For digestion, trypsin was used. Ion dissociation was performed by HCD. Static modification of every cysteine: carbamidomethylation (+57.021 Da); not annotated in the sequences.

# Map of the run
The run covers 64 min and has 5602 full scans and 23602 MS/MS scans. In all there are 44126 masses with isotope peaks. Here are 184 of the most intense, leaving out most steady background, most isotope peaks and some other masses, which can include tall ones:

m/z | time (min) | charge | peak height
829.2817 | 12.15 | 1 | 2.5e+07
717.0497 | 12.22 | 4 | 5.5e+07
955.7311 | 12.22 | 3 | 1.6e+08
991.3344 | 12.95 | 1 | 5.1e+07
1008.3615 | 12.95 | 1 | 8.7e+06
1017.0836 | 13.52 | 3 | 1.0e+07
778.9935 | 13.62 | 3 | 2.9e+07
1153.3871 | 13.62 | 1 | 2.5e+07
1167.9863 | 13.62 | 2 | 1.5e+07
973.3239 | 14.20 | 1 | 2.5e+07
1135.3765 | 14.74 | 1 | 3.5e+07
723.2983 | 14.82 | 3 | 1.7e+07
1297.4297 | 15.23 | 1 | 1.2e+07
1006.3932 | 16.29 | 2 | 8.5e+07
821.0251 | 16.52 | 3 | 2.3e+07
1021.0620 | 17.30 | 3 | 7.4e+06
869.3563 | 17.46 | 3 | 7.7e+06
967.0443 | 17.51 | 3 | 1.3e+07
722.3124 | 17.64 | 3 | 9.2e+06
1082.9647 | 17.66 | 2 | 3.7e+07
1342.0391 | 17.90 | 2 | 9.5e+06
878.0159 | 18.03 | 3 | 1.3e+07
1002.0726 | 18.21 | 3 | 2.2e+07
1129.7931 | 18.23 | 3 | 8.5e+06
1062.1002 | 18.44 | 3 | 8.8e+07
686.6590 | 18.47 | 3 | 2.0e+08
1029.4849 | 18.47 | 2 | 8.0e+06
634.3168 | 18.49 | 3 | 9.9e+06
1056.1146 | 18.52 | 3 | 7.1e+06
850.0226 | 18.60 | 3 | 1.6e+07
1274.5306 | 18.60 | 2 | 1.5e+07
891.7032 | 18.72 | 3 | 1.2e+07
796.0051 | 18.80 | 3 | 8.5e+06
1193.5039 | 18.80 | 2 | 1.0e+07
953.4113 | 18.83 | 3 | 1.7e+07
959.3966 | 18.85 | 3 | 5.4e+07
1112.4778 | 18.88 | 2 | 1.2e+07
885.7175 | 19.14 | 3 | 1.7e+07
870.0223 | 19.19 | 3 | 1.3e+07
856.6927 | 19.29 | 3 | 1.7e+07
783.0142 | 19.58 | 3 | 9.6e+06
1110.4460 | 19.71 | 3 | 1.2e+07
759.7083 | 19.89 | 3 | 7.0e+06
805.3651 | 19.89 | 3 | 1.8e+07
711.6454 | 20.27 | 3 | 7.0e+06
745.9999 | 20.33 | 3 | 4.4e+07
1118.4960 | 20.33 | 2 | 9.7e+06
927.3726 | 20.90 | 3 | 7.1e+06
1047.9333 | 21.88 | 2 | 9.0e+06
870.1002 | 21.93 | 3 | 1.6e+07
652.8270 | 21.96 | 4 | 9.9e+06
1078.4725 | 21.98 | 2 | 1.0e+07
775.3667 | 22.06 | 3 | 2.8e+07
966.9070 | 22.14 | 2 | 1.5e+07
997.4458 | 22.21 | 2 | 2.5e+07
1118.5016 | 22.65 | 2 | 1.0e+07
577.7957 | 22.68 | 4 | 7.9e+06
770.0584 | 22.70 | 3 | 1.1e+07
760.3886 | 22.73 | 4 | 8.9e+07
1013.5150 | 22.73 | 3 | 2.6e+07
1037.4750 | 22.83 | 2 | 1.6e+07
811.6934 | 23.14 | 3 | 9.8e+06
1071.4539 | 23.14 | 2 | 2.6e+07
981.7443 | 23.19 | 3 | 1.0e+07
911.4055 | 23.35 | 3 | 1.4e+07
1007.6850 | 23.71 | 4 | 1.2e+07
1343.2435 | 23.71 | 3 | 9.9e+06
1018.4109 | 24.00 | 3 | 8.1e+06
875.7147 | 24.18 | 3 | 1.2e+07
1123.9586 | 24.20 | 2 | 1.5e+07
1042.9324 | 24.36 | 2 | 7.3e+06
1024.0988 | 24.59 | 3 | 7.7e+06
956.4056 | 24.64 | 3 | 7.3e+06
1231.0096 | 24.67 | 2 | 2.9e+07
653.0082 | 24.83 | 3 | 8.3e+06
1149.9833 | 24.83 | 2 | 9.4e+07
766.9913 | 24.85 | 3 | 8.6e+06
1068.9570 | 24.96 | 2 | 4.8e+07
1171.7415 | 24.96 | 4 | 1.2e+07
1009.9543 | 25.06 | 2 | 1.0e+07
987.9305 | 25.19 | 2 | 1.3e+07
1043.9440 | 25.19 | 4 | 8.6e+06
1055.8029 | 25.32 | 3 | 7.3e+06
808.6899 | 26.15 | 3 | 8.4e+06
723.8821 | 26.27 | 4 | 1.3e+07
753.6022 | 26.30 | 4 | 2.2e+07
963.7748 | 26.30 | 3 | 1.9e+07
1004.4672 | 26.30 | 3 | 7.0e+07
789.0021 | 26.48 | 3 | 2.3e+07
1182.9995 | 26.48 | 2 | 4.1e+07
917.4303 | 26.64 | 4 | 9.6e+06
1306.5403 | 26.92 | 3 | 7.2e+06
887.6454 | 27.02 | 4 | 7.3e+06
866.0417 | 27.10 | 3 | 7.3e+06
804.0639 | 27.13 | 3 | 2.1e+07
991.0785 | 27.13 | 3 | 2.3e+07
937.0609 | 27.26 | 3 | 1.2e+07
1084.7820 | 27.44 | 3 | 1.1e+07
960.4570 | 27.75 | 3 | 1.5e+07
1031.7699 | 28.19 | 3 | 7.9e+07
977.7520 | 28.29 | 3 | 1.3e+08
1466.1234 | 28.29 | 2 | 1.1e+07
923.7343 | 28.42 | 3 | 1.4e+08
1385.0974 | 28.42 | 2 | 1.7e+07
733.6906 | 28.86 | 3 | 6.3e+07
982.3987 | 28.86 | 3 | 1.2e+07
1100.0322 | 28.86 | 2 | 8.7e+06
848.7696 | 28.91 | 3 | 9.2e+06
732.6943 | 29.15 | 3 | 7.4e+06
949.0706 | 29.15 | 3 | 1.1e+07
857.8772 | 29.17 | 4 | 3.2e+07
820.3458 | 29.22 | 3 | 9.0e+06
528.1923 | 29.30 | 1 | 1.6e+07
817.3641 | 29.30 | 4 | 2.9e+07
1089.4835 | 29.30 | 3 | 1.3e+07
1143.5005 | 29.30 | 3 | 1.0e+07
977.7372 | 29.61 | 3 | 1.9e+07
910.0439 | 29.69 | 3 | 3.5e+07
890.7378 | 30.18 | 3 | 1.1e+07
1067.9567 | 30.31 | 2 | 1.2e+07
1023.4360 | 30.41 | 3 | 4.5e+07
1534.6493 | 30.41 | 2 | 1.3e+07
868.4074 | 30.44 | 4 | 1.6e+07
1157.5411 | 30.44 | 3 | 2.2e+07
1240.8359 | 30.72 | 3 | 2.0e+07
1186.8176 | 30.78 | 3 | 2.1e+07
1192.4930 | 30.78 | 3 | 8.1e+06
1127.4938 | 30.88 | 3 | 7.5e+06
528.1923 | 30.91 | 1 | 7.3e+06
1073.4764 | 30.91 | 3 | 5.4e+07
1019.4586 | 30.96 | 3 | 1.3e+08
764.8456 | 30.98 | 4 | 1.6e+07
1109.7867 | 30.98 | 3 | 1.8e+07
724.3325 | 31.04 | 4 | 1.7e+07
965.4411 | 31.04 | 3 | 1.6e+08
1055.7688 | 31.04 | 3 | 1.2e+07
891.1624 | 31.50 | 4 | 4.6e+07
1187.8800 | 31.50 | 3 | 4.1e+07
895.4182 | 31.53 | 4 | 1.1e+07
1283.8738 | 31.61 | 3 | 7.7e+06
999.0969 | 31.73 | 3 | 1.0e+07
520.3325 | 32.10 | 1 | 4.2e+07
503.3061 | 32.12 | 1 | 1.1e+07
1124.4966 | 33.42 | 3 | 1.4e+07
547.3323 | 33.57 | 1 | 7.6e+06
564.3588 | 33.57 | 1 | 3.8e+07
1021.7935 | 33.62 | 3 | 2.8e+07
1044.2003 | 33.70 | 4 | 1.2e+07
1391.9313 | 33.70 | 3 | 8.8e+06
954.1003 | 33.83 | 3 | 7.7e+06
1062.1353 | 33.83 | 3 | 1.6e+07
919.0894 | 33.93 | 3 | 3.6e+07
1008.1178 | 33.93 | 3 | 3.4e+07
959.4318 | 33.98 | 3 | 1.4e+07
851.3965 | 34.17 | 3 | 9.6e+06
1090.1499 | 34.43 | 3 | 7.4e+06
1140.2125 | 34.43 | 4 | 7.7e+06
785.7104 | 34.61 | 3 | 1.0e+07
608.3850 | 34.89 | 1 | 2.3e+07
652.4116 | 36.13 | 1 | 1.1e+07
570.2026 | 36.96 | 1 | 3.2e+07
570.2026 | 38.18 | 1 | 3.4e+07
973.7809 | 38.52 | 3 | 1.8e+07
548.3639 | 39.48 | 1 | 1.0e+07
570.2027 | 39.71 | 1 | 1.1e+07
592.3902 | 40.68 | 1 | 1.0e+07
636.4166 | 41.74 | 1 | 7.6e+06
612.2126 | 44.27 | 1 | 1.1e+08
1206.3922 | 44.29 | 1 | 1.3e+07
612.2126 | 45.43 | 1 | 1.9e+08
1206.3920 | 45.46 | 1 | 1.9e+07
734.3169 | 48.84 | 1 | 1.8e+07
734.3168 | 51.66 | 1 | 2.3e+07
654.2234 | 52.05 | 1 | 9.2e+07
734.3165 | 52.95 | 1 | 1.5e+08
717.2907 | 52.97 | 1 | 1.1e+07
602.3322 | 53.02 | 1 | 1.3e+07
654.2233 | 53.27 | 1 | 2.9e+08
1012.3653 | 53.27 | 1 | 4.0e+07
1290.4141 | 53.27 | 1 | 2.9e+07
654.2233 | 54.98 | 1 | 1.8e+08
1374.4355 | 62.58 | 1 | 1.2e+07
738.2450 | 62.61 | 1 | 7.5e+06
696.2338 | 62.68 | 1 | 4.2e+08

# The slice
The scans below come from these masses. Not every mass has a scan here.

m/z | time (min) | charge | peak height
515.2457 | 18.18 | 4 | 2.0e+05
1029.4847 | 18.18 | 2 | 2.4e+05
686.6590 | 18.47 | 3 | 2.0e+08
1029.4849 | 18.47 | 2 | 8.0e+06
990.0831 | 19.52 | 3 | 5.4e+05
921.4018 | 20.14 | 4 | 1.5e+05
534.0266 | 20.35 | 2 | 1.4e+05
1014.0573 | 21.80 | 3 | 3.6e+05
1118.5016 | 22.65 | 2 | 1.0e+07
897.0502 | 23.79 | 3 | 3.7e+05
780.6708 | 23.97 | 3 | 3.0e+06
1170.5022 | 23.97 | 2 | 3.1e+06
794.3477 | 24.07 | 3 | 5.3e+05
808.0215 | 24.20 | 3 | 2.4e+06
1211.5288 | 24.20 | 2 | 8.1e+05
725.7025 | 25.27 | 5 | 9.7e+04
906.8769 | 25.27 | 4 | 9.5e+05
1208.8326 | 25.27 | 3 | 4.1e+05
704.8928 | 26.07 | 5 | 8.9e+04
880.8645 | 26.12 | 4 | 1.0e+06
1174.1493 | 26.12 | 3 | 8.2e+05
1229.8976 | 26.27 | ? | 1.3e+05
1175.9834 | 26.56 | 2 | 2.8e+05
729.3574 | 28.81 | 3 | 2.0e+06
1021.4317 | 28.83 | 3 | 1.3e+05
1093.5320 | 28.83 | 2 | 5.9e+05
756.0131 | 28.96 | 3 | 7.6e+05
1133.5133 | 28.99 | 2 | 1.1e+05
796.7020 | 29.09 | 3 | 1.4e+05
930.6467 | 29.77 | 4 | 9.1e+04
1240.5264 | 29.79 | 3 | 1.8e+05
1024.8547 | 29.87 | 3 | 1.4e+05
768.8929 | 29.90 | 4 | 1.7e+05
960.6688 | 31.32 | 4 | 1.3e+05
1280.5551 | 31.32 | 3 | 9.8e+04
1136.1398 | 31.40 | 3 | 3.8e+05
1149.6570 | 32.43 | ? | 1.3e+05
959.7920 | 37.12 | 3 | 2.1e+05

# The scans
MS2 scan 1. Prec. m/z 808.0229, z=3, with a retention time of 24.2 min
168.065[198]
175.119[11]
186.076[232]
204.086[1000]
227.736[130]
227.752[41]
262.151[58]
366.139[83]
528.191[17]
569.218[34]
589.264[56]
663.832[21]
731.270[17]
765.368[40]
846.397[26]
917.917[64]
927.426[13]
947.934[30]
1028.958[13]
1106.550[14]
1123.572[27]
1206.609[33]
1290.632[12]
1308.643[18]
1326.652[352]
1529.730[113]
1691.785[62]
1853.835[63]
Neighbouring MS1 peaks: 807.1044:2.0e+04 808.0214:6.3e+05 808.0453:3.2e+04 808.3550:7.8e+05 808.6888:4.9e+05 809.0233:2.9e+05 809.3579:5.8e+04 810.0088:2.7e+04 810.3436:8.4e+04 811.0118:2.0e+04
What each peak is: 175.119 y1 +R; 262.151 y2 +S; 168.065 oxonium HexNAc-2H2O; 186.076 oxonium HexNAc-H2O; 204.086 oxonium HexNAc; 366.139 oxonium HexHexNAc; 528.191 oxonium Hex2HexNAc; 663.832 Y1++; 765.368 Y2++; 846.397 Y3++; 927.426 Y4++; 1123.572 Y0; 1326.652 Y1; 1529.730 Y2; 1691.785 Y3; 1853.835 Y4
Top candidate: LAYATIN[+1298.4760]DSR
Match confidence: fairly confident

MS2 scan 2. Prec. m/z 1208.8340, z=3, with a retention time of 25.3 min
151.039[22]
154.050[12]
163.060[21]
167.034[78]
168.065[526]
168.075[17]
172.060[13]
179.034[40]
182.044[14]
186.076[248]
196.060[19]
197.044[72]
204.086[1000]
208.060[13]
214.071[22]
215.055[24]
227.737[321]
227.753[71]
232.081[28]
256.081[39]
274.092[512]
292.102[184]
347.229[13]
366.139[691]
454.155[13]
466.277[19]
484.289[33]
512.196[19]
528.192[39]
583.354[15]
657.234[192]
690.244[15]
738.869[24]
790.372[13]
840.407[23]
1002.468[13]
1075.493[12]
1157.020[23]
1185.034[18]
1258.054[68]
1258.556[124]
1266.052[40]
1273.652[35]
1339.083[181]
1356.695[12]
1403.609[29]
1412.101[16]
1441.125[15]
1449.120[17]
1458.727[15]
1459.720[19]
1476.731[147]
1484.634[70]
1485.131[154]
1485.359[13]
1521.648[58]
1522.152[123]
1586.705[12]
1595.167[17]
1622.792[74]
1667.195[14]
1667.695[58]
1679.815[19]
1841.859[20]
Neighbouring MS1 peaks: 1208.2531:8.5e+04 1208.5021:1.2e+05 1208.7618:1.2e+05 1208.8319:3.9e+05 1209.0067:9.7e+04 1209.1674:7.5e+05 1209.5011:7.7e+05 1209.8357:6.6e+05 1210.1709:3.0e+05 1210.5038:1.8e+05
What each peak is: 347.229 y3 +TVK; 484.289 y4 +H; 583.354 y5 +V; 790.372 b7; 466.277 y4-H2O; 168.065 oxonium HexNAc-2H2O; 186.076 oxonium HexNAc-H2O; 204.086 oxonium HexNAc; 274.092 oxonium NeuAc-H2O; 292.102 oxonium NeuAc; 366.139 oxonium HexHexNAc; 512.196 oxonium HexHexNAcFuc; 528.192 oxonium Hex2HexNAc; 657.234 oxonium HexHexNAcNeuAc; 738.869 Y1++; 840.407 Y2++; 1002.468 Y4++; 1273.652 Y0; 1476.731 Y1; 1622.792 Y1+Fuc; 1679.815 Y2; 1841.859 Y3
Top candidate: FN[+2350.8304]DTNVVHTVK
Match confidence: fairly confident

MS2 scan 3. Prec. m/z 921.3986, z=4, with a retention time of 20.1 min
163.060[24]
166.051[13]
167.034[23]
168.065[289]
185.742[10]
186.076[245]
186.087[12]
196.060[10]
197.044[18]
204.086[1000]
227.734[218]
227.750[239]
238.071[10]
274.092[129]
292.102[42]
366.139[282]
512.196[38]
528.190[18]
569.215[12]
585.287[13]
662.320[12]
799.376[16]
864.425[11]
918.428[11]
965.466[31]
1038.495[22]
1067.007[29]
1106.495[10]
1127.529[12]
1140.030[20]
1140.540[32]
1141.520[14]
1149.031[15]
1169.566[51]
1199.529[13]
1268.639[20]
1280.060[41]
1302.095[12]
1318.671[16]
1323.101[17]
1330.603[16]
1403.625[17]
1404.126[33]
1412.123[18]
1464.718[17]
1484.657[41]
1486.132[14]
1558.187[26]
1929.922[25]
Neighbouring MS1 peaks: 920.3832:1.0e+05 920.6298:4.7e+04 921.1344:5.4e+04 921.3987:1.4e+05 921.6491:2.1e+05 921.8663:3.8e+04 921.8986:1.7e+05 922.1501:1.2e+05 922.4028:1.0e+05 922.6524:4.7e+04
What each peak is: 662.320 y6; 799.376 y7 +H; 1169.566 y11; 585.287 y11++; 1268.639 y12 +V; 186.087 b2 +NA; 168.065 oxonium HexNAc-2H2O; 186.076 oxonium HexNAc-H2O; 204.086 oxonium HexNAc; 366.139 oxonium HexHexNAc; 512.196 oxonium HexHexNAcFuc; 528.190 oxonium Hex2HexNAc; 965.466 Y1++; 1038.495 Y1+Fuc++; 1067.007 Y2++; 1140.030 Y2+Fuc++; 1929.922 Y1; 1140.540 Y2+Fuc++ isotope
Top candidate: NASSVVPSSVHSSANQR plus an N-glycan near 1956 Da; its composition is open
Match confidence: fairly confident

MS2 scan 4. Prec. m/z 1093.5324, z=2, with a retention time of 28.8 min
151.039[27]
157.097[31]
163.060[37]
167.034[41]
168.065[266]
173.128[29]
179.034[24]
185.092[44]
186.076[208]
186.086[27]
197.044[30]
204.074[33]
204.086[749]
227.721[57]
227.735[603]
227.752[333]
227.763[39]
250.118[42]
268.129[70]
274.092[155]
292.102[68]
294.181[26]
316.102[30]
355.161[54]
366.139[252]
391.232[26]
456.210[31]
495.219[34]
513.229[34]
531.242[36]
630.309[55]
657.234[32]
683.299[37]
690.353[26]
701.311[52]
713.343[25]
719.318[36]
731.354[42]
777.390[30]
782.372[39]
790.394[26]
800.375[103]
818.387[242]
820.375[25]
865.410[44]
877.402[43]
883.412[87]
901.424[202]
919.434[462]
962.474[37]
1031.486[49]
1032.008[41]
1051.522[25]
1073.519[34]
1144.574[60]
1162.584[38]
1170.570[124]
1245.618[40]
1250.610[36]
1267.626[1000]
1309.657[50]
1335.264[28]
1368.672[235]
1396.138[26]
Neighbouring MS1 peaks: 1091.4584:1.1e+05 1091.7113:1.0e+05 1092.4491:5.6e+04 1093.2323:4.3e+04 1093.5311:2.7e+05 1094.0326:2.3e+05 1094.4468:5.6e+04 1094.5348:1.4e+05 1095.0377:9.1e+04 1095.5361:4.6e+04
What each peak is: 820.375 y8; 877.402 y9 +G; 1073.519 y11 +PV; 1170.570 y12 +P; 1267.626 y13 +P; 1368.672 y14 +T; 719.318 b8; 818.387 b9 +V; 919.434 b10 +T; 1309.657 b14; 268.129 b3-H2O; 355.161 b4-H2O; 456.210 b5-H2O; 701.311 b8-H2O; 800.375 b9-H2O; 901.424 b10-H2O; 790.394 a9; 157.097 internal-VG; 185.092 internal-SP; 186.086 internal-GQ; 294.181 internal-PPV; 391.232 internal-PPPV; 531.242 internal-PSTSSA
Top candidate: TSPSTSSAVTPPPVGNQSGQSIS
Match confidence: fairly confident

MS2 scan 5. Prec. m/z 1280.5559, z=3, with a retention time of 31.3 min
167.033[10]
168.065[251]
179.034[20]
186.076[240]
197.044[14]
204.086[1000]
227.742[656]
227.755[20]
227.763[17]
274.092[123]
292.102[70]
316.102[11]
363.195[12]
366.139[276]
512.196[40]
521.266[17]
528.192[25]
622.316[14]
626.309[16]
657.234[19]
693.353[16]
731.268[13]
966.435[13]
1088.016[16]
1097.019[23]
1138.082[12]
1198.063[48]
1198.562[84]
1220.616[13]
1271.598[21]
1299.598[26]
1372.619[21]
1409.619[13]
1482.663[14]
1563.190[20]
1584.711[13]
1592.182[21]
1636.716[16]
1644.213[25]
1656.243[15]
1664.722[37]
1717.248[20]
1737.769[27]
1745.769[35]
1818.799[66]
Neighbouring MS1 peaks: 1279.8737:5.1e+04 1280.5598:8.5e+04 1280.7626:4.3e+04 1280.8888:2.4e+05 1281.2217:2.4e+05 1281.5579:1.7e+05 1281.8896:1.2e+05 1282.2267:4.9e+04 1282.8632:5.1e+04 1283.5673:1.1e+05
What each peak is: 363.195 y3 +TSR; 521.266 y5 +GT; 622.316 y6 +T; 693.353 y7 +A; 626.309 b7; 1482.663 b14-NH3; 168.065 oxonium HexNAc-2H2O; 186.076 oxonium HexNAc-H2O; 204.086 oxonium HexNAc; 366.139 oxonium HexHexNAc; 512.196 oxonium HexHexNAcFuc; 528.192 oxonium Hex2HexNAc; 1198.063 Y1++; 1299.598 Y2++; 1372.619 Y2+Fuc++; 1198.562 Y1++ isotope
Top candidate: TPAGDLAFNQCPLNATGTTSR carrying about 1648 Da of N-glycan of unsettled composition
Match confidence: fairly confident

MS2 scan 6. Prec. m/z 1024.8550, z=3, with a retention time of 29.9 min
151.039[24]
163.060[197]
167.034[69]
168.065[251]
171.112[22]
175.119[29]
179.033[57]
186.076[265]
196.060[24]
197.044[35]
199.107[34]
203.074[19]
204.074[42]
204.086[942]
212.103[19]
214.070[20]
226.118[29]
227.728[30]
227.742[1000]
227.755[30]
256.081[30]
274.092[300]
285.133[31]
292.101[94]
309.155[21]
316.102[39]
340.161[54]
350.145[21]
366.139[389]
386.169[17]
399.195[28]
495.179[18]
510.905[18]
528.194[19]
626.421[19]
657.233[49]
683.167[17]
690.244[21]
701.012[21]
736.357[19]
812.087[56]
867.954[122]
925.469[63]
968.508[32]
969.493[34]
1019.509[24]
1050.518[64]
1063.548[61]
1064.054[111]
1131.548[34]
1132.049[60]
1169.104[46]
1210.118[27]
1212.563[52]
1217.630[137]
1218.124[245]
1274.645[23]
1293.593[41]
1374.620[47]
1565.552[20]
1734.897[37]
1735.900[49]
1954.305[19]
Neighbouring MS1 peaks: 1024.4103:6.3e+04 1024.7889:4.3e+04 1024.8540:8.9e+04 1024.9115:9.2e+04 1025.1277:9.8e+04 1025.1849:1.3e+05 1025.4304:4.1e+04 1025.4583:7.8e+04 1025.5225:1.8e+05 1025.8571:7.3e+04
What each peak is: 175.119 y1 +R; 968.508 y10; 1063.548 y20++; 1169.104 y22++ +PN; 1217.630 y23++ +P; 1274.645 y24++ +N; 199.107 b2 +TP; 736.357 b7; 399.195 y4-NH3; 171.112 a2; 1064.054 y20++ isotope; 1218.124 y23++ isotope
Top candidate: TPTPQNPPNPPSQQSTLYRPPSSLAPGSR
Match confidence: fairly confident

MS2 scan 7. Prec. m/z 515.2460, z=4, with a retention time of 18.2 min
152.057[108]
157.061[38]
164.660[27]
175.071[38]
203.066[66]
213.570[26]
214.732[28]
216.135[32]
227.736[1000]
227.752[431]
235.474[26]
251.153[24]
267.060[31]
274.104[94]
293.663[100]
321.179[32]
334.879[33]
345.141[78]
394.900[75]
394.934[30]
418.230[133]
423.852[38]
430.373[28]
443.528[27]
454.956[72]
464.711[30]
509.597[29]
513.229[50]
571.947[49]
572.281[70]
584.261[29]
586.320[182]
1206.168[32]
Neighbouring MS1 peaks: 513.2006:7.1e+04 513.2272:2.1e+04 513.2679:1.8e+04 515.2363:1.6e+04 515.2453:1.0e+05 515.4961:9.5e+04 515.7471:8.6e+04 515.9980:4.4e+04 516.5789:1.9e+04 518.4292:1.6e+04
What each peak is: 321.179 y3 +SSK; 418.230 y4 +P; 586.320 y6 +PA; 293.663 y6++; 571.947 y18+++; 203.066 b2 +SD; 274.104 b3 +A; 345.141 b4 +A; 513.229 b6 +PA; 584.261 b7 +A; 216.135 y2-H2O; 175.071 a2; 572.281 y18+++ isotope
Top candidate: SDAAPAASDSKPSSAEPAPSSK
Match confidence: fairly confident

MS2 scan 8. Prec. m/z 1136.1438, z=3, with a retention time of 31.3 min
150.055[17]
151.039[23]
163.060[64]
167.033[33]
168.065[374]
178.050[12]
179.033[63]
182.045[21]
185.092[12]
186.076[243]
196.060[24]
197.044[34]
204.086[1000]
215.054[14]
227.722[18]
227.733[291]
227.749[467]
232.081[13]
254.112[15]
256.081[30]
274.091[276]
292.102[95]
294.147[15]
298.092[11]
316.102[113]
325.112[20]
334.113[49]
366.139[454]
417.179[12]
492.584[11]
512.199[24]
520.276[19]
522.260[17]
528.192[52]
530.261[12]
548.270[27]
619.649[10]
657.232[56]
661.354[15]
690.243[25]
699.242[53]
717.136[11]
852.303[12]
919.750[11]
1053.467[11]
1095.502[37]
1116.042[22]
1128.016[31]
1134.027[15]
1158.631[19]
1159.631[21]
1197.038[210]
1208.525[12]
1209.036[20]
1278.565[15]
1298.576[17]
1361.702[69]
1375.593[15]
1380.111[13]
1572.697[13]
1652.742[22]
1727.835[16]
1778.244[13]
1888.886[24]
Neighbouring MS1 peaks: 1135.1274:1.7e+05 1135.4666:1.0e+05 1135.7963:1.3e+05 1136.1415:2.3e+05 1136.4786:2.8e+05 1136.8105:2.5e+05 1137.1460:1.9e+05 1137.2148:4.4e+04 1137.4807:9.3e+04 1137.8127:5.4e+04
What each peak is: 294.147 y2 +M[+15.9949]K; 522.260 y4 +LD; 1053.467 y9; 185.092 b2 +SP; 548.270 b5 +SYI; 661.354 b6 +I; 254.112 b3-H2O; 417.179 b4-H2O; 530.261 b5-H2O; 520.276 a5; 168.065 oxonium HexNAc-2H2O; 186.076 oxonium HexNAc-H2O; 204.086 oxonium HexNAc; 366.139 oxonium HexHexNAc; 528.192 oxonium Hex2HexNAc; 1095.502 Y0++; 1197.038 Y1++; 1298.576 Y2++
Top candidate: SPSYIICNTTSSEEVLDM[+15.9949]K, glycosylated (about 1216 Da of glycan, composition uncertain)
Match confidence: fairly confident

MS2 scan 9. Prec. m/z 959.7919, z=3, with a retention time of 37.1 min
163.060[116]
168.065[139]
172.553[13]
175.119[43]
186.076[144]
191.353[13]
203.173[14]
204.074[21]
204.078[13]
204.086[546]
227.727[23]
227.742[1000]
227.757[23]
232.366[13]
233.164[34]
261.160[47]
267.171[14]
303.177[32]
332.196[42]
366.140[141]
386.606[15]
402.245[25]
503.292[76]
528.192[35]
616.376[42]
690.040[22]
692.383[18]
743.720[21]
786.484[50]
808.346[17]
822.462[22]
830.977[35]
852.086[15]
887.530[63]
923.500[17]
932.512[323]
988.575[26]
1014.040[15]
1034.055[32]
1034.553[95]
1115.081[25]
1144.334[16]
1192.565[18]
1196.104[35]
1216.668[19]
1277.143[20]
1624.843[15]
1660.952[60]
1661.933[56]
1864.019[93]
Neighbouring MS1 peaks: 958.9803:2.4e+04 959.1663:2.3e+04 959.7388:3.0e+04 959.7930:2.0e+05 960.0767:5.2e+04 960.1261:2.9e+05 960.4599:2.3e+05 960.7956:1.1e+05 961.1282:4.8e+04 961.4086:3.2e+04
What each peak is: 175.119 y1 +R; 303.177 y2 +Q; 402.245 y3 +V; 503.292 y4 +T; 616.376 y5 +I; 786.484 y7 +GL; 887.530 y8 +T; 988.575 y9 +T; 1216.668 y11 +NN; 261.160 b2 +LF; 332.196 b3 +A; 692.383 y13-NH3++; 233.164 a2; 168.065 oxonium HexNAc-2H2O; 186.076 oxonium HexNAc-H2O; 204.086 oxonium HexNAc; 366.140 oxonium HexHexNAc; 528.192 oxonium Hex2HexNAc; 743.720 Y3+++; 830.977 Y0++; 932.512 Y1++; 1034.055 Y2++; 1115.081 Y3++; 1196.104 Y4++; 1864.019 Y1
Top candidate: LFALNNTTGLITVQR plus an N-glycan of composition HexNAc2Hex5 (+1216.423 Da), site not determined
Match confidence: fairly confident

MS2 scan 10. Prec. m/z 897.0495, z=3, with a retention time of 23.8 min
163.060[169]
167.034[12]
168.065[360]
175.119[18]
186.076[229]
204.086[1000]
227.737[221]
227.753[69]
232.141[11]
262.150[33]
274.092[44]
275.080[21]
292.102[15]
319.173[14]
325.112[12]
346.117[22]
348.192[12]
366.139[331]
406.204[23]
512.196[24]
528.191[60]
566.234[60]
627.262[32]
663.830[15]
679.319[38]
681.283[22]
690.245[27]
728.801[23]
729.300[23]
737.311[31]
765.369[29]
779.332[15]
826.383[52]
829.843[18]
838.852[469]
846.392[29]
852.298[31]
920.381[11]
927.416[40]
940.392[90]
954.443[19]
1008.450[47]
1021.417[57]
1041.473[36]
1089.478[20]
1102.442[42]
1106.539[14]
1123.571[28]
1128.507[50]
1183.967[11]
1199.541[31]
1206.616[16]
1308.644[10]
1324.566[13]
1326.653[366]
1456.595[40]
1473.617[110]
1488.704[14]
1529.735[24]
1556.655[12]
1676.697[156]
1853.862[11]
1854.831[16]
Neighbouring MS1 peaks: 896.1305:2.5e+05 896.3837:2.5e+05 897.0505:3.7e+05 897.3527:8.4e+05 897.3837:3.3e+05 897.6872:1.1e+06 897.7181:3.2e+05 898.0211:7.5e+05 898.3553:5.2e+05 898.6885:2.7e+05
What each peak is: 175.119 y1 +R; 262.150 y2 +S; 348.192 b3 +LAY; 168.065 oxonium HexNAc-2H2O; 186.076 oxonium HexNAc-H2O; 204.086 oxonium HexNAc; 366.139 oxonium HexHexNAc; 512.196 oxonium HexHexNAcFuc; 528.191 oxonium Hex2HexNAc; 663.830 Y1++; 765.369 Y2++; 846.392 Y3++; 927.416 Y4++; 1008.450 Y5++; 1123.571 Y0; 1326.653 Y1; 1529.735 Y2; 1853.862 Y4
Top candidate: LAYATINDSR with an N-glycan of about 1566 Da, composition not settled
Match confidence: fairly confident

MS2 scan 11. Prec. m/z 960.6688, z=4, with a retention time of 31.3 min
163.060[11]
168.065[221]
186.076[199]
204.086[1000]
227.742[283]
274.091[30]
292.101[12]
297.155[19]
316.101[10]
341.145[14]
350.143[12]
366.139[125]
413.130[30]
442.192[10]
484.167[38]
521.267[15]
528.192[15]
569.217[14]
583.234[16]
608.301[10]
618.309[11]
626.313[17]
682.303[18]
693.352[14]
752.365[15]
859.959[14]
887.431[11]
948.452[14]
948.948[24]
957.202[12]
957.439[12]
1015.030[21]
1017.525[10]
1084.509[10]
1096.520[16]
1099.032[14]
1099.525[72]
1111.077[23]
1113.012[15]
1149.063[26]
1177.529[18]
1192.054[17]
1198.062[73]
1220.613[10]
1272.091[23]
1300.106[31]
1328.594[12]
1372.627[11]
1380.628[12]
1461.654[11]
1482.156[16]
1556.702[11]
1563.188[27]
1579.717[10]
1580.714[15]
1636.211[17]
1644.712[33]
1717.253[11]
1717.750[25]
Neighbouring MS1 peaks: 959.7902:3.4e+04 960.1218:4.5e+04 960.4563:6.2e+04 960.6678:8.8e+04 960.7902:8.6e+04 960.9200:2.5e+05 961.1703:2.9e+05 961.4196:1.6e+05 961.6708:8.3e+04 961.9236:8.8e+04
What each peak is: 521.267 y5; 693.352 y7 +AT; 1017.525 y10 +PLN; 442.192 b5; 626.313 b7 +LA; 887.431 b9 +FN; 608.301 b7-H2O; 168.065 oxonium HexNAc-2H2O; 186.076 oxonium HexNAc-H2O; 204.086 oxonium HexNAc; 366.139 oxonium HexHexNAc; 528.192 oxonium Hex2HexNAc; 1096.520 Y0++; 1198.062 Y1++; 1372.627 Y2+Fuc++; 1380.628 Y3++; 1461.654 Y4++; 341.145 internal-PAGD
Top candidate: TPAGDLAFNQCPLNATGTTSR with an N-glycan of about 1648 Da, composition not settled
Match confidence: fairly confident

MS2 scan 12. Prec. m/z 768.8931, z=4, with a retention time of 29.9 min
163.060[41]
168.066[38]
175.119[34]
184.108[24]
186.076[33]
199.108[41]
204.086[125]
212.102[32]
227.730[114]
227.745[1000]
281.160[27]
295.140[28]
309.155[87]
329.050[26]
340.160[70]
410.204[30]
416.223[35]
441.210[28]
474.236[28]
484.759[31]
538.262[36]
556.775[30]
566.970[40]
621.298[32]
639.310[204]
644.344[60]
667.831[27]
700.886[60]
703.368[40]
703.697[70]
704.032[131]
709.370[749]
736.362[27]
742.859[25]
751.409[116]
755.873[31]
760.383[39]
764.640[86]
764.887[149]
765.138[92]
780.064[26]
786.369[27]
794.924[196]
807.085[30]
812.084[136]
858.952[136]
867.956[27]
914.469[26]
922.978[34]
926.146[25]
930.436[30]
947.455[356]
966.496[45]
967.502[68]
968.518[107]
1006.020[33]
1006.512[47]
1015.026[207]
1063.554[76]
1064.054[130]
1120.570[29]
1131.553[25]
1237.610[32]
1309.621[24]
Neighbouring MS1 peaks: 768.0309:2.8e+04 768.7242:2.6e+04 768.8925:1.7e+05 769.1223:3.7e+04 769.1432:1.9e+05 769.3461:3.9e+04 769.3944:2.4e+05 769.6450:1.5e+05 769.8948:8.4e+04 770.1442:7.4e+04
Same neutral mass as scan 6, in a different charge state and at about the same time. Recurring here: that scan's b2, b7, y1, y10 and y20++.
What each peak is: 175.119 y1 +R; 416.223 y4 +PGS; 968.518 y10; 484.759 y10++; 644.344 y12++ +YR; 700.886 y13++ +L; 751.409 y14++ +T; 794.924 y15++ +S; 858.952 y16++ +Q; 922.978 y17++ +Q; 966.496 y18++ +S; 1015.026 y19++ +P; 1063.554 y20++ +P; 709.370 y20+++; 1120.570 y21++ +N; 812.084 y23+++ +PP; 199.108 b2 +TP; 639.310 b6; 736.362 b7 +P; 947.455 b9 +PN; 914.469 y17-NH3++; 1006.020 y19-H2O++; 1006.512 y19-NH3++; 621.298 b6-H2O; 930.436 b9-NH3; 764.640 precursor-NH3++++; 184.108 internal-NP-CO; 212.102 internal-NP; 309.155 internal-NPP; 340.160 internal-PQN; 410.204 internal-PPSQ; 441.210 internal-TPQN; 538.262 internal-PTPQN; 764.887 precursor-NH3++++ isotope; 765.138 precursor-NH3++++ 2nd isotope; 1064.054 y20++ isotope
Top candidate: TPTPQNPPNPPSQQSTLYRPPSSLAPGSR
Match confidence: confident

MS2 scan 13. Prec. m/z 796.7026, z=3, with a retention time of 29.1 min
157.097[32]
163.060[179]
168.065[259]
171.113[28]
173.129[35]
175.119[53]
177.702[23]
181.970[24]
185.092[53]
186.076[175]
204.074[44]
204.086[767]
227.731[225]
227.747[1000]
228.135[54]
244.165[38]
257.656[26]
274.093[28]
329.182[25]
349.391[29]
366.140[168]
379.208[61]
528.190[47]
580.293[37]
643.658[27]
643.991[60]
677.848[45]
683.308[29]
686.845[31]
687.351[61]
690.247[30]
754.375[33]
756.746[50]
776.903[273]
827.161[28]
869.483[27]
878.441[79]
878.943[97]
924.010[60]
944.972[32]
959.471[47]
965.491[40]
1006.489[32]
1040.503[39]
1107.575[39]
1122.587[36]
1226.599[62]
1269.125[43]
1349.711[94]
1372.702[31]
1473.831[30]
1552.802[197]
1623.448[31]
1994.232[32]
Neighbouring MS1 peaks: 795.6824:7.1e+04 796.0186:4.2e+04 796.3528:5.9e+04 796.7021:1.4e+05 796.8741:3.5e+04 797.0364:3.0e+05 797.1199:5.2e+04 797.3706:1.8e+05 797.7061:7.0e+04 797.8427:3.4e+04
What each peak is: 175.119 y1 +R; 379.208 y3 +GF; 1122.587 y10; 157.097 b2 +GV; 228.135 b3 +A; 1006.489 y9-NH3; 168.065 oxonium HexNAc-2H2O; 186.076 oxonium HexNAc-H2O; 204.086 oxonium HexNAc; 366.140 oxonium HexHexNAc; 528.190 oxonium Hex2HexNAc; 776.903 Y1++; 878.441 Y2++; 959.471 Y3++; 1349.711 Y0; 1552.802 Y1; 171.113 internal-VA; 329.182 internal-SQL; 878.943 Y2++ isotope
Top candidate: GVAVTNTSQLGFR with an N-glycan of about 1038 Da, composition not settled
Match confidence: fairly confident

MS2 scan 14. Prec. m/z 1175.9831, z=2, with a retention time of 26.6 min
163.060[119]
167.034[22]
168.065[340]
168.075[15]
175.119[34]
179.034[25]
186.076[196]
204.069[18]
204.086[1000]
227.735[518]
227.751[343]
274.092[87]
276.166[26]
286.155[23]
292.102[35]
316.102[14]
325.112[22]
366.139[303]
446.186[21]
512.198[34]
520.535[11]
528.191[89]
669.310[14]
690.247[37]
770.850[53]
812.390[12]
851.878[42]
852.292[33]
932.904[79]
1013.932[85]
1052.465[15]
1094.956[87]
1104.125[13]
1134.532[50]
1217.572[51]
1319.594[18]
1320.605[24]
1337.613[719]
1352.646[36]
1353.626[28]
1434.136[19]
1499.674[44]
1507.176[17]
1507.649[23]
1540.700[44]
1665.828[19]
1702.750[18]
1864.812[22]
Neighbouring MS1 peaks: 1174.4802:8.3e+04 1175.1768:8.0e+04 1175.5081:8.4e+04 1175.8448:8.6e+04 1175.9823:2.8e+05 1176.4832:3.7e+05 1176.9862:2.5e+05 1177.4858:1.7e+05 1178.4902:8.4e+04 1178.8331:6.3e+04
What each peak is: 175.119 y1 +R; 276.166 y2 +T; 286.155 b2 +VW; 446.186 b3 +C; 168.065 oxonium HexNAc-2H2O; 186.076 oxonium HexNAc-H2O; 204.086 oxonium HexNAc; 366.139 oxonium HexHexNAc; 528.191 oxonium Hex2HexNAc; 669.310 Y1++; 770.850 Y2++; 851.878 Y3++; 932.904 Y4++; 1013.932 Y5++; 1134.532 Y0; 1337.613 Y1; 1540.700 Y2; 1702.750 Y3; 1864.812 Y4
Top candidate: VWCLGNETR, glycosylated (about 1216 Da of glycan, composition uncertain)
Match confidence: fairly confident

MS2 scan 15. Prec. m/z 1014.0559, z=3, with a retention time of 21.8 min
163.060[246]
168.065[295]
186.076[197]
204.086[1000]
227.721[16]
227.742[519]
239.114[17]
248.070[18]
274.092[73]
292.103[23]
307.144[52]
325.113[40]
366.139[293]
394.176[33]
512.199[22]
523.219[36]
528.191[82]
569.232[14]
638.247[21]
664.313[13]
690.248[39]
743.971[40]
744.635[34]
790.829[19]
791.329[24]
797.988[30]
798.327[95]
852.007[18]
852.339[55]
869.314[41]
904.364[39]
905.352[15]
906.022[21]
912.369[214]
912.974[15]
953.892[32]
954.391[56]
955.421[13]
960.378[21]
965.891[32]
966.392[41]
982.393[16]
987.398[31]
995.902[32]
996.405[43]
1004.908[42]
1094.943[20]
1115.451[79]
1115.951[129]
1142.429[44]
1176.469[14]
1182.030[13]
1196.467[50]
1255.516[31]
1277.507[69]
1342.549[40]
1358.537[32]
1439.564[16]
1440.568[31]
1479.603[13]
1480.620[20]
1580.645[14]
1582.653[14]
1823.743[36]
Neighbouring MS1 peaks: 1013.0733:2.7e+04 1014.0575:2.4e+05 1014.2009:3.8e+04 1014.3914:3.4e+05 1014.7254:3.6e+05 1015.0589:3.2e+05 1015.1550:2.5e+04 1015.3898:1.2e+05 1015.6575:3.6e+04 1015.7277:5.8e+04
What each peak is: 307.144 y2 +CK; 394.176 y3 +S; 523.219 y4 +E; 638.247 y5 +D; 869.314 y7 +AC; 982.393 y8 +L; 1142.429 y9 +C; 1255.516 y10 +I; 1342.549 y11 +S; 1479.603 y12 +H; 1580.645 y13 +T; 790.829 y13++; 569.232 b5; 168.065 oxonium HexNAc-2H2O; 186.076 oxonium HexNAc-H2O; 204.086 oxonium HexNAc; 366.139 oxonium HexHexNAc; 528.191 oxonium Hex2HexNAc; 743.971 Y2+++; 797.988 Y3+++; 852.007 Y4+++; 906.022 Y5+++; 912.369 Y0++; 1115.451 Y2++; 1277.507 Y4++; 1358.537 Y5++; 1823.743 Y0; 239.114 internal-TH; 248.070 internal-SC; 791.329 y13++ isotope; 1115.951 Y2++ isotope
Top candidate: NETHSICLACDESCK plus an N-glycan near 1216 Da; its composition is open
Match confidence: fairly confident

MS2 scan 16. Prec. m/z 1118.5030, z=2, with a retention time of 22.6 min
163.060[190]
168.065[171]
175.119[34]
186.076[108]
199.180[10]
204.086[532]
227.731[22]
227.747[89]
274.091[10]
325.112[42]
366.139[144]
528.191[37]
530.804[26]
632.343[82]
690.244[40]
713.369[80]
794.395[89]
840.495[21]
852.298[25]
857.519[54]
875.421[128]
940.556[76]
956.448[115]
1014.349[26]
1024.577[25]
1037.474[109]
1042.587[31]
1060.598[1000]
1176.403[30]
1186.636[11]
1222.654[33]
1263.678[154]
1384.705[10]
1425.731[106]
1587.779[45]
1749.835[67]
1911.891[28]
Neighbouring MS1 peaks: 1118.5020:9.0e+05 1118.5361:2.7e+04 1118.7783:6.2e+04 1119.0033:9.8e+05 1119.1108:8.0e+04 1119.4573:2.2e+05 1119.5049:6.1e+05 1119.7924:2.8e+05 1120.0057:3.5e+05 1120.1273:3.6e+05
What each peak is: no ion series assigned
Top candidate: unidentified

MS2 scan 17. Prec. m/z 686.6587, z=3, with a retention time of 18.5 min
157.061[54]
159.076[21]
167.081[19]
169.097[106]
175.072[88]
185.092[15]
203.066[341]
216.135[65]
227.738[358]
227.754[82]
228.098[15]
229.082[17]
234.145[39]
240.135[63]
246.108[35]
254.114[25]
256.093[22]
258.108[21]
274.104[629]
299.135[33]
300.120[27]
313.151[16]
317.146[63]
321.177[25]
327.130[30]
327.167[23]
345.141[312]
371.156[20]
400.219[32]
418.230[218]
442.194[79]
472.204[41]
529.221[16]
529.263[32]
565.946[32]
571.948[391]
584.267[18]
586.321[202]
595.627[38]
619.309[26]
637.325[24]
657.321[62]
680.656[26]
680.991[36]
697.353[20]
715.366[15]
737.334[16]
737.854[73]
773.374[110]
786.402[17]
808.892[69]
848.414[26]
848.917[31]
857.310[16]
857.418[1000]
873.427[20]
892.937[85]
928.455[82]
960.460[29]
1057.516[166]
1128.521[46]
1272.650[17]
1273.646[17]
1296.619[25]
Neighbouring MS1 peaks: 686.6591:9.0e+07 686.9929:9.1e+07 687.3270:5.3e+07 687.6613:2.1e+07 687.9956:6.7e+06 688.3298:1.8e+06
The same neutral mass as scan 7, at another charge and at about the same time. Recurring here: scan 7's b2, b3, b4, b7, y3, y4 and y6.
What each peak is: 234.145 y2 +SK; 321.177 y3 +S; 418.230 y4 +P; 586.321 y6 +PA; 715.366 y7 +E; 786.402 y8 +A; 873.427 y9 +S; 960.460 y10 +S; 1057.516 y11 +P; 529.263 y11++; 1272.650 y13 +SK; 737.854 y15++ +SD; 773.374 y16++ +A; 808.892 y17++ +A; 857.418 y18++ +P; 892.937 y19++ +A; 595.627 y19+++; 928.455 y20++ +A; 619.309 y20+++; 203.066 b2 +SD; 274.104 b3 +A; 345.141 b4 +A; 442.194 b5 +P; 584.267 b7 +AA; 216.135 y2-H2O; 400.219 y4-H2O; 697.353 y7-H2O; 848.414 y18-H2O++; 256.093 b3-H2O; 327.130 b4-H2O; 175.072 a2; 246.108 a3; 317.146 a4; 680.656 precursor-H2O+++; 159.076 internal-AS; 167.081 internal-PS-H2O; 169.097 internal-AP; 185.092 internal-PS; 240.135 internal-AAP; 258.108 internal-DAA; 327.167 internal-PAAS; 472.204 internal-PSSAE; 680.991 precursor-H2O+++ isotope; 848.917 y18-H2O++ isotope; 1273.646 y13 isotope
Top candidate: SDAAPAASDSKPSSAEPAPSSK
Match confidence: confident

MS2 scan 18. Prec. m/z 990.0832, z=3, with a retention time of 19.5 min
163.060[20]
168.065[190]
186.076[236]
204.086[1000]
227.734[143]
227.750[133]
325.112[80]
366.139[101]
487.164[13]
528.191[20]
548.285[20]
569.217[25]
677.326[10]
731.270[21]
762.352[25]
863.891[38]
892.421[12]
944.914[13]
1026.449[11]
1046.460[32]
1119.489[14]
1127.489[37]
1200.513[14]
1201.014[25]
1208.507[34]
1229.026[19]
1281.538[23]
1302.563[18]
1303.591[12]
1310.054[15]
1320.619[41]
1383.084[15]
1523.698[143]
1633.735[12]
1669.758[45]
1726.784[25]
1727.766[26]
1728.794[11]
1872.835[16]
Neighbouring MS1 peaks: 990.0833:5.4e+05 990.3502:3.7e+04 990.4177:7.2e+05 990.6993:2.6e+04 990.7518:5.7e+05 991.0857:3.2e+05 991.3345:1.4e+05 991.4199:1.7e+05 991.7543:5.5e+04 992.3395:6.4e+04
What each peak is: 548.285 y5; 677.326 y6 +E; 892.421 y8 +TN; 168.065 oxonium HexNAc-2H2O; 186.076 oxonium HexNAc-H2O; 204.086 oxonium HexNAc; 366.139 oxonium HexHexNAc; 528.191 oxonium Hex2HexNAc; 762.352 Y1++; 863.891 Y2++; 944.914 Y3++; 1320.619 Y0; 1523.698 Y1; 1669.758 Y1+Fuc; 1726.784 Y2; 1872.835 Y2+Fuc
Top candidate: INNSTNEGMNVK with an N-glycan of composition HexNAc5Hex3Fuc1 (+1647.613 Da); the site is not settled
Match confidence: fairly confident

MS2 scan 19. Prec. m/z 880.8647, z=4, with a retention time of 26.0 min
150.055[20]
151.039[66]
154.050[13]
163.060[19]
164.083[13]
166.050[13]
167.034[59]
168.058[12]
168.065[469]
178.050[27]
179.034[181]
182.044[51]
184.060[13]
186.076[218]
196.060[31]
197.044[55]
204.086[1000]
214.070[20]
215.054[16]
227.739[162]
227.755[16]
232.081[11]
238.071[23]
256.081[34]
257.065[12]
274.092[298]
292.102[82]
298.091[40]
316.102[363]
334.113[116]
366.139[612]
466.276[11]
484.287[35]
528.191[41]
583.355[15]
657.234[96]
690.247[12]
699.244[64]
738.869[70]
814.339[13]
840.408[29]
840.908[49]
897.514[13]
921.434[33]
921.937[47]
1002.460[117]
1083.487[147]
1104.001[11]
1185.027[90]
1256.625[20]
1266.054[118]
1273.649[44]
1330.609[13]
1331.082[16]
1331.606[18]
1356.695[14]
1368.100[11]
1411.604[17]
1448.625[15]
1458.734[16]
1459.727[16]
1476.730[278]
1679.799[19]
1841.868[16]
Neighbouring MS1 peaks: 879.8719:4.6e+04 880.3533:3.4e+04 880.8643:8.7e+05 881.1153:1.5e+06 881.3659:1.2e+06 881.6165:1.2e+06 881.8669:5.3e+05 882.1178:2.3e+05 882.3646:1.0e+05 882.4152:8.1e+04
What each peak is: 484.287 y4; 583.355 y5 +V; 897.514 y8 +TNV; 466.276 y4-H2O; 168.065 oxonium HexNAc-2H2O; 186.076 oxonium HexNAc-H2O; 204.086 oxonium HexNAc; 274.092 oxonium NeuAc-H2O; 292.102 oxonium NeuAc; 366.139 oxonium HexHexNAc; 528.191 oxonium Hex2HexNAc; 657.234 oxonium HexHexNAcNeuAc; 738.869 Y1++; 840.408 Y2++; 921.434 Y3++; 1002.460 Y4++; 1083.487 Y5++; 1273.649 Y0; 1476.730 Y1; 1679.799 Y2; 1841.868 Y3; 840.908 Y2++ isotope; 921.937 Y3++ isotope
Top candidate: FN[+2245.7990]DTNVVHTVK at M+1
Match confidence: fairly confident

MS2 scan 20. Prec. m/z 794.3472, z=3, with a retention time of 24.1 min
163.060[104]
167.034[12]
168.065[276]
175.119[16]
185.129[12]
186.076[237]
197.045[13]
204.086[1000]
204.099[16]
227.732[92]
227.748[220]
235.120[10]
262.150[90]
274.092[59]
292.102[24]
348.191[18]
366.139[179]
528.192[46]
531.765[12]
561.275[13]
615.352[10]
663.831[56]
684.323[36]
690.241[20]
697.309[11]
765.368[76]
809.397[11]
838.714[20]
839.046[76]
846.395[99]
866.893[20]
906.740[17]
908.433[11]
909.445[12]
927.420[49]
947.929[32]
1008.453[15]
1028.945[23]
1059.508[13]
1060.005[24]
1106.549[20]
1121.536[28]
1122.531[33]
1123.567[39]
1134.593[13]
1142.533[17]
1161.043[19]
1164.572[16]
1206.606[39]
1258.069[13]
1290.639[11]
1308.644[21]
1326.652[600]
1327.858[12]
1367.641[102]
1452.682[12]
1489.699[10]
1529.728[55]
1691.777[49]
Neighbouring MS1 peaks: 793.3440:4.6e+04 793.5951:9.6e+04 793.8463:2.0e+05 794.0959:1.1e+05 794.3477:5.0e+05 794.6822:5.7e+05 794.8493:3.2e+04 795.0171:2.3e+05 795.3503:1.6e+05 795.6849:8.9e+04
What each peak is: 175.119 y1 +R; 262.150 y2 +S; 185.129 b2 +LA; 348.191 b3 +Y; 615.352 b6-H2O; 168.065 oxonium HexNAc-2H2O; 186.076 oxonium HexNAc-H2O; 204.086 oxonium HexNAc; 366.139 oxonium HexHexNAc; 528.192 oxonium Hex2HexNAc; 663.831 Y1++; 765.368 Y2++; 846.395 Y3++; 927.420 Y4++; 1008.453 Y5++; 1123.567 Y0; 1326.652 Y1; 1529.728 Y2; 1691.777 Y3
Top candidate: LAYATINDSR carrying about 1257 Da of N-glycan of unsettled composition
Match confidence: fairly confident

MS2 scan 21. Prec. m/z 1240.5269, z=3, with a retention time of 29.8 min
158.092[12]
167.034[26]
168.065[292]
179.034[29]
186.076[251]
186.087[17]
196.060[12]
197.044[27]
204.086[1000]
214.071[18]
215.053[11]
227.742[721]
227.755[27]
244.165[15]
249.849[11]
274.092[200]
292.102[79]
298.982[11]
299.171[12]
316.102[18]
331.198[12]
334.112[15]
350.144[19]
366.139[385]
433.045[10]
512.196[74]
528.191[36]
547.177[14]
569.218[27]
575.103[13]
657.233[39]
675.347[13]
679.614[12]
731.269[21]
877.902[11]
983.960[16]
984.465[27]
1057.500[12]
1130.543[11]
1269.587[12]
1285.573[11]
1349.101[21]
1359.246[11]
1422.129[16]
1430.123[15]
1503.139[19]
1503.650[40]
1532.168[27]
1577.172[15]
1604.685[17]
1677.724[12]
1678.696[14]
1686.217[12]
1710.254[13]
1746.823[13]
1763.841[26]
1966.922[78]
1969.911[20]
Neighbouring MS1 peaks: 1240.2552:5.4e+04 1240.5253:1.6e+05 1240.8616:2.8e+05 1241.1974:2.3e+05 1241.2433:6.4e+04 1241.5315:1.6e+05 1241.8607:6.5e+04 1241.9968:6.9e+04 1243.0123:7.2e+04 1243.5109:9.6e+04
What each peak is: 244.165 y2 +PK; 331.198 y3 +S; 675.347 y6 +VNM; 186.087 b2 +NA; 299.171 b3 +I; 1285.573 b13-NH3; 1503.650 b15-NH3; 158.092 a2; 168.065 oxonium HexNAc-2H2O; 186.076 oxonium HexNAc-H2O; 204.086 oxonium HexNAc; 366.139 oxonium HexHexNAc; 512.196 oxonium HexHexNAcFuc; 528.191 oxonium Hex2HexNAc; 983.960 Y1++; 1763.841 Y0; 1966.922 Y1; 984.465 Y1++ isotope
Top candidate: NAIQAFGNGTDVNMSPK, glycosylated (about 1956 Da of glycan, composition uncertain)
Match confidence: fairly confident

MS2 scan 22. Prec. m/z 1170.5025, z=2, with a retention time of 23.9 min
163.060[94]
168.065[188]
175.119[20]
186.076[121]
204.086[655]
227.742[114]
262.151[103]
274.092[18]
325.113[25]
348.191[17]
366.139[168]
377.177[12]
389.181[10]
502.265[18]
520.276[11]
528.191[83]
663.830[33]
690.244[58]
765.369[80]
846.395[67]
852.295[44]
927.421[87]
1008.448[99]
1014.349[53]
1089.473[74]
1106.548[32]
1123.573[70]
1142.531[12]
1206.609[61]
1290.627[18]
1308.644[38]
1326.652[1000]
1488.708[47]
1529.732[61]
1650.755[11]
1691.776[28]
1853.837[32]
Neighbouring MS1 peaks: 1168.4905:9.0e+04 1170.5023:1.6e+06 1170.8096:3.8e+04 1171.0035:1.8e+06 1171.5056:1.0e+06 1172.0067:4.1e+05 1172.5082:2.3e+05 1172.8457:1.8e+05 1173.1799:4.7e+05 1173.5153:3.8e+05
What each peak is: 175.119 y1 +R; 262.151 y2 +S; 377.177 y3 +D; 348.191 b3 +LAY; 520.276 b5 +AT; 502.265 b5-H2O; 168.065 oxonium HexNAc-2H2O; 186.076 oxonium HexNAc-H2O; 204.086 oxonium HexNAc; 366.139 oxonium HexHexNAc; 528.191 oxonium Hex2HexNAc; 663.830 Y1++; 765.369 Y2++; 846.395 Y3++; 927.421 Y4++; 1008.448 Y5++; 1123.573 Y0; 1326.652 Y1; 1529.732 Y2; 1691.776 Y3; 1853.837 Y4
Top candidate: LAYATIN[+1216.4229]DSR
Match confidence: fairly confident

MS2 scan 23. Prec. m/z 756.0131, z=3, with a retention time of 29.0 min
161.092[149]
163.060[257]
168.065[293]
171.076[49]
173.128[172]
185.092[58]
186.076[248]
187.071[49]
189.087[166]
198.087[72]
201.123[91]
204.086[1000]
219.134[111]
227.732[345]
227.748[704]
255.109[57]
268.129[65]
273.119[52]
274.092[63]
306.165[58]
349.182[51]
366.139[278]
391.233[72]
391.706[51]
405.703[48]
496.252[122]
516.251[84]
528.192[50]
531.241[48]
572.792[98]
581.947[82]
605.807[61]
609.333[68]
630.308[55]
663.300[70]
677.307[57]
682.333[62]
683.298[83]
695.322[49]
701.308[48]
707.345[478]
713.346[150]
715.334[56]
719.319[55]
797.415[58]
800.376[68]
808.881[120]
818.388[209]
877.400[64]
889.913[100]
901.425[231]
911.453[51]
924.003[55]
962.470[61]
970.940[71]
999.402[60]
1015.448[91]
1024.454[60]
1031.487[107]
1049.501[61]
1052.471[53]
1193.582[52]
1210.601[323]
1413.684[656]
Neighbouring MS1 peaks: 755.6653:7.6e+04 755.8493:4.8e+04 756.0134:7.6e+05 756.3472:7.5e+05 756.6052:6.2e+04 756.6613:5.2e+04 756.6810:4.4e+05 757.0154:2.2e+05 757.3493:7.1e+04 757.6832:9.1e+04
Against scan 4, the neutral mass is about 79.97 Da heavier. Recurring here: scan 4's b8, b9 and y9. Shifted by that mass: that scan's b10 to 999.402.
What each peak is: 219.134 y2 +IS; 306.165 y3 +S; 877.400 y9; 189.087 b2 +TS; 719.319 b8; 818.388 b9 +V; 999.402 b10 +T[+79.9663]; 201.123 y2-H2O; 171.076 b2-H2O; 268.129 b3-H2O; 701.308 b8-H2O; 800.376 b9-H2O; 901.425 b10-H3PO4; 161.092 a2
Top candidate: TSPSTSSAVT[+79.9663]PPPVGNQSGQSIS
Match confidence: fairly confident

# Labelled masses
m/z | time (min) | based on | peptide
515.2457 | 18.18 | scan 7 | SDAAPAASDSKPSSAEPAPSSK
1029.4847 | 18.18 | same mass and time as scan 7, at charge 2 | SDAAPAASDSKPSSAEPAPSSK
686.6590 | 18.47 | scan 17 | SDAAPAASDSKPSSAEPAPSSK
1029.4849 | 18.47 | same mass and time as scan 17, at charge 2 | SDAAPAASDSKPSSAEPAPSSK
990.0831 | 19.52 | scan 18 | INNSTNEGMNVK with an N-glycan of composition HexNAc5Hex3Fuc1 (+1647.613 Da) (unlocalised)
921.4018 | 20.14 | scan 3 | NASSVVPSSVHSSANQR carrying about 1956 Da of N-glycan of unsettled composition
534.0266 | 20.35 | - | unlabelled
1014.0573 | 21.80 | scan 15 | NETHSICLACDESCK, glycosylated (about 1216 Da of glycan, composition uncertain)
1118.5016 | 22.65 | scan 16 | unlabelled
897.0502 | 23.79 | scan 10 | LAYATINDSR with an N-glycan of about 1566 Da, composition not settled
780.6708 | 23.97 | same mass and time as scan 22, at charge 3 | LAYATIN[+1216.4229]DSR
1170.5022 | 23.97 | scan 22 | LAYATIN[+1216.4229]DSR
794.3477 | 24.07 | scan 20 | LAYATINDSR carrying about 1257 Da of N-glycan of unsettled composition
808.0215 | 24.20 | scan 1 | LAYATIN[+1298.4760]DSR
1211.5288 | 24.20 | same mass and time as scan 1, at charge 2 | LAYATIN[+1298.4760]DSR
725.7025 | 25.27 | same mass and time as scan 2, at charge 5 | FN[+2350.8304]DTNVVHTVK
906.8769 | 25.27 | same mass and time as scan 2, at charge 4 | FN[+2350.8304]DTNVVHTVK
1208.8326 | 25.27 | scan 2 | FN[+2350.8304]DTNVVHTVK
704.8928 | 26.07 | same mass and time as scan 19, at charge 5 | FN[+2245.7990]DTNVVHTVK at M+1
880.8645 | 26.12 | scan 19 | FN[+2245.7990]DTNVVHTVK at M+1
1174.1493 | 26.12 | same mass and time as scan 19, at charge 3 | FN[+2245.7990]DTNVVHTVK at M+1
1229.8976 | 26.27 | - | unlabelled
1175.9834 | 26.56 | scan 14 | VWCLGNETR, glycosylated (about 1216 Da of glycan, composition uncertain)
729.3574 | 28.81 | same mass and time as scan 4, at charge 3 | TSPSTSSAVTPPPVGNQSGQSIS
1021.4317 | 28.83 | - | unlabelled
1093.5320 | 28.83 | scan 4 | TSPSTSSAVTPPPVGNQSGQSIS
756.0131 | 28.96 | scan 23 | TSPSTSSAVT[+79.9663]PPPVGNQSGQSIS
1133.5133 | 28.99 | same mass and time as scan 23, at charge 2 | TSPSTSSAVT[+79.9663]PPPVGNQSGQSIS
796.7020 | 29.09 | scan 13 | GVAVTNTSQLGFR carrying about 1038 Da of N-glycan of unsettled composition
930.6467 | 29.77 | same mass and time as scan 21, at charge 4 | NAIQAFGNGTDVNMSPK plus an N-glycan near 1956 Da; its composition is open
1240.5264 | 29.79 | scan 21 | NAIQAFGNGTDVNMSPK, glycosylated (about 1956 Da of glycan, composition uncertain)
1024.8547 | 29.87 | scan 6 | TPTPQNPPNPPSQQSTLYRPPSSLAPGSR
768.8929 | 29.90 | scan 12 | TPTPQNPPNPPSQQSTLYRPPSSLAPGSR
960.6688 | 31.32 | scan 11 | TPAGDLAFNQCPLNATGTTSR carrying about 1648 Da of N-glycan of unsettled composition
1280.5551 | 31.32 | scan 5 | TPAGDLAFNQCPLNATGTTSR plus an N-glycan near 1648 Da; its composition is open
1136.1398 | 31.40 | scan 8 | SPSYIICNTTSSEEVLDM[+15.9949]K plus an N-glycan near 1216 Da; its composition is open
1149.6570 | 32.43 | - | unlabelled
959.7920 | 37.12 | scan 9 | LFALNNTTGLITVQR with an N-glycan of composition HexNAc2Hex5 (+1216.423 Da) (unlocalised)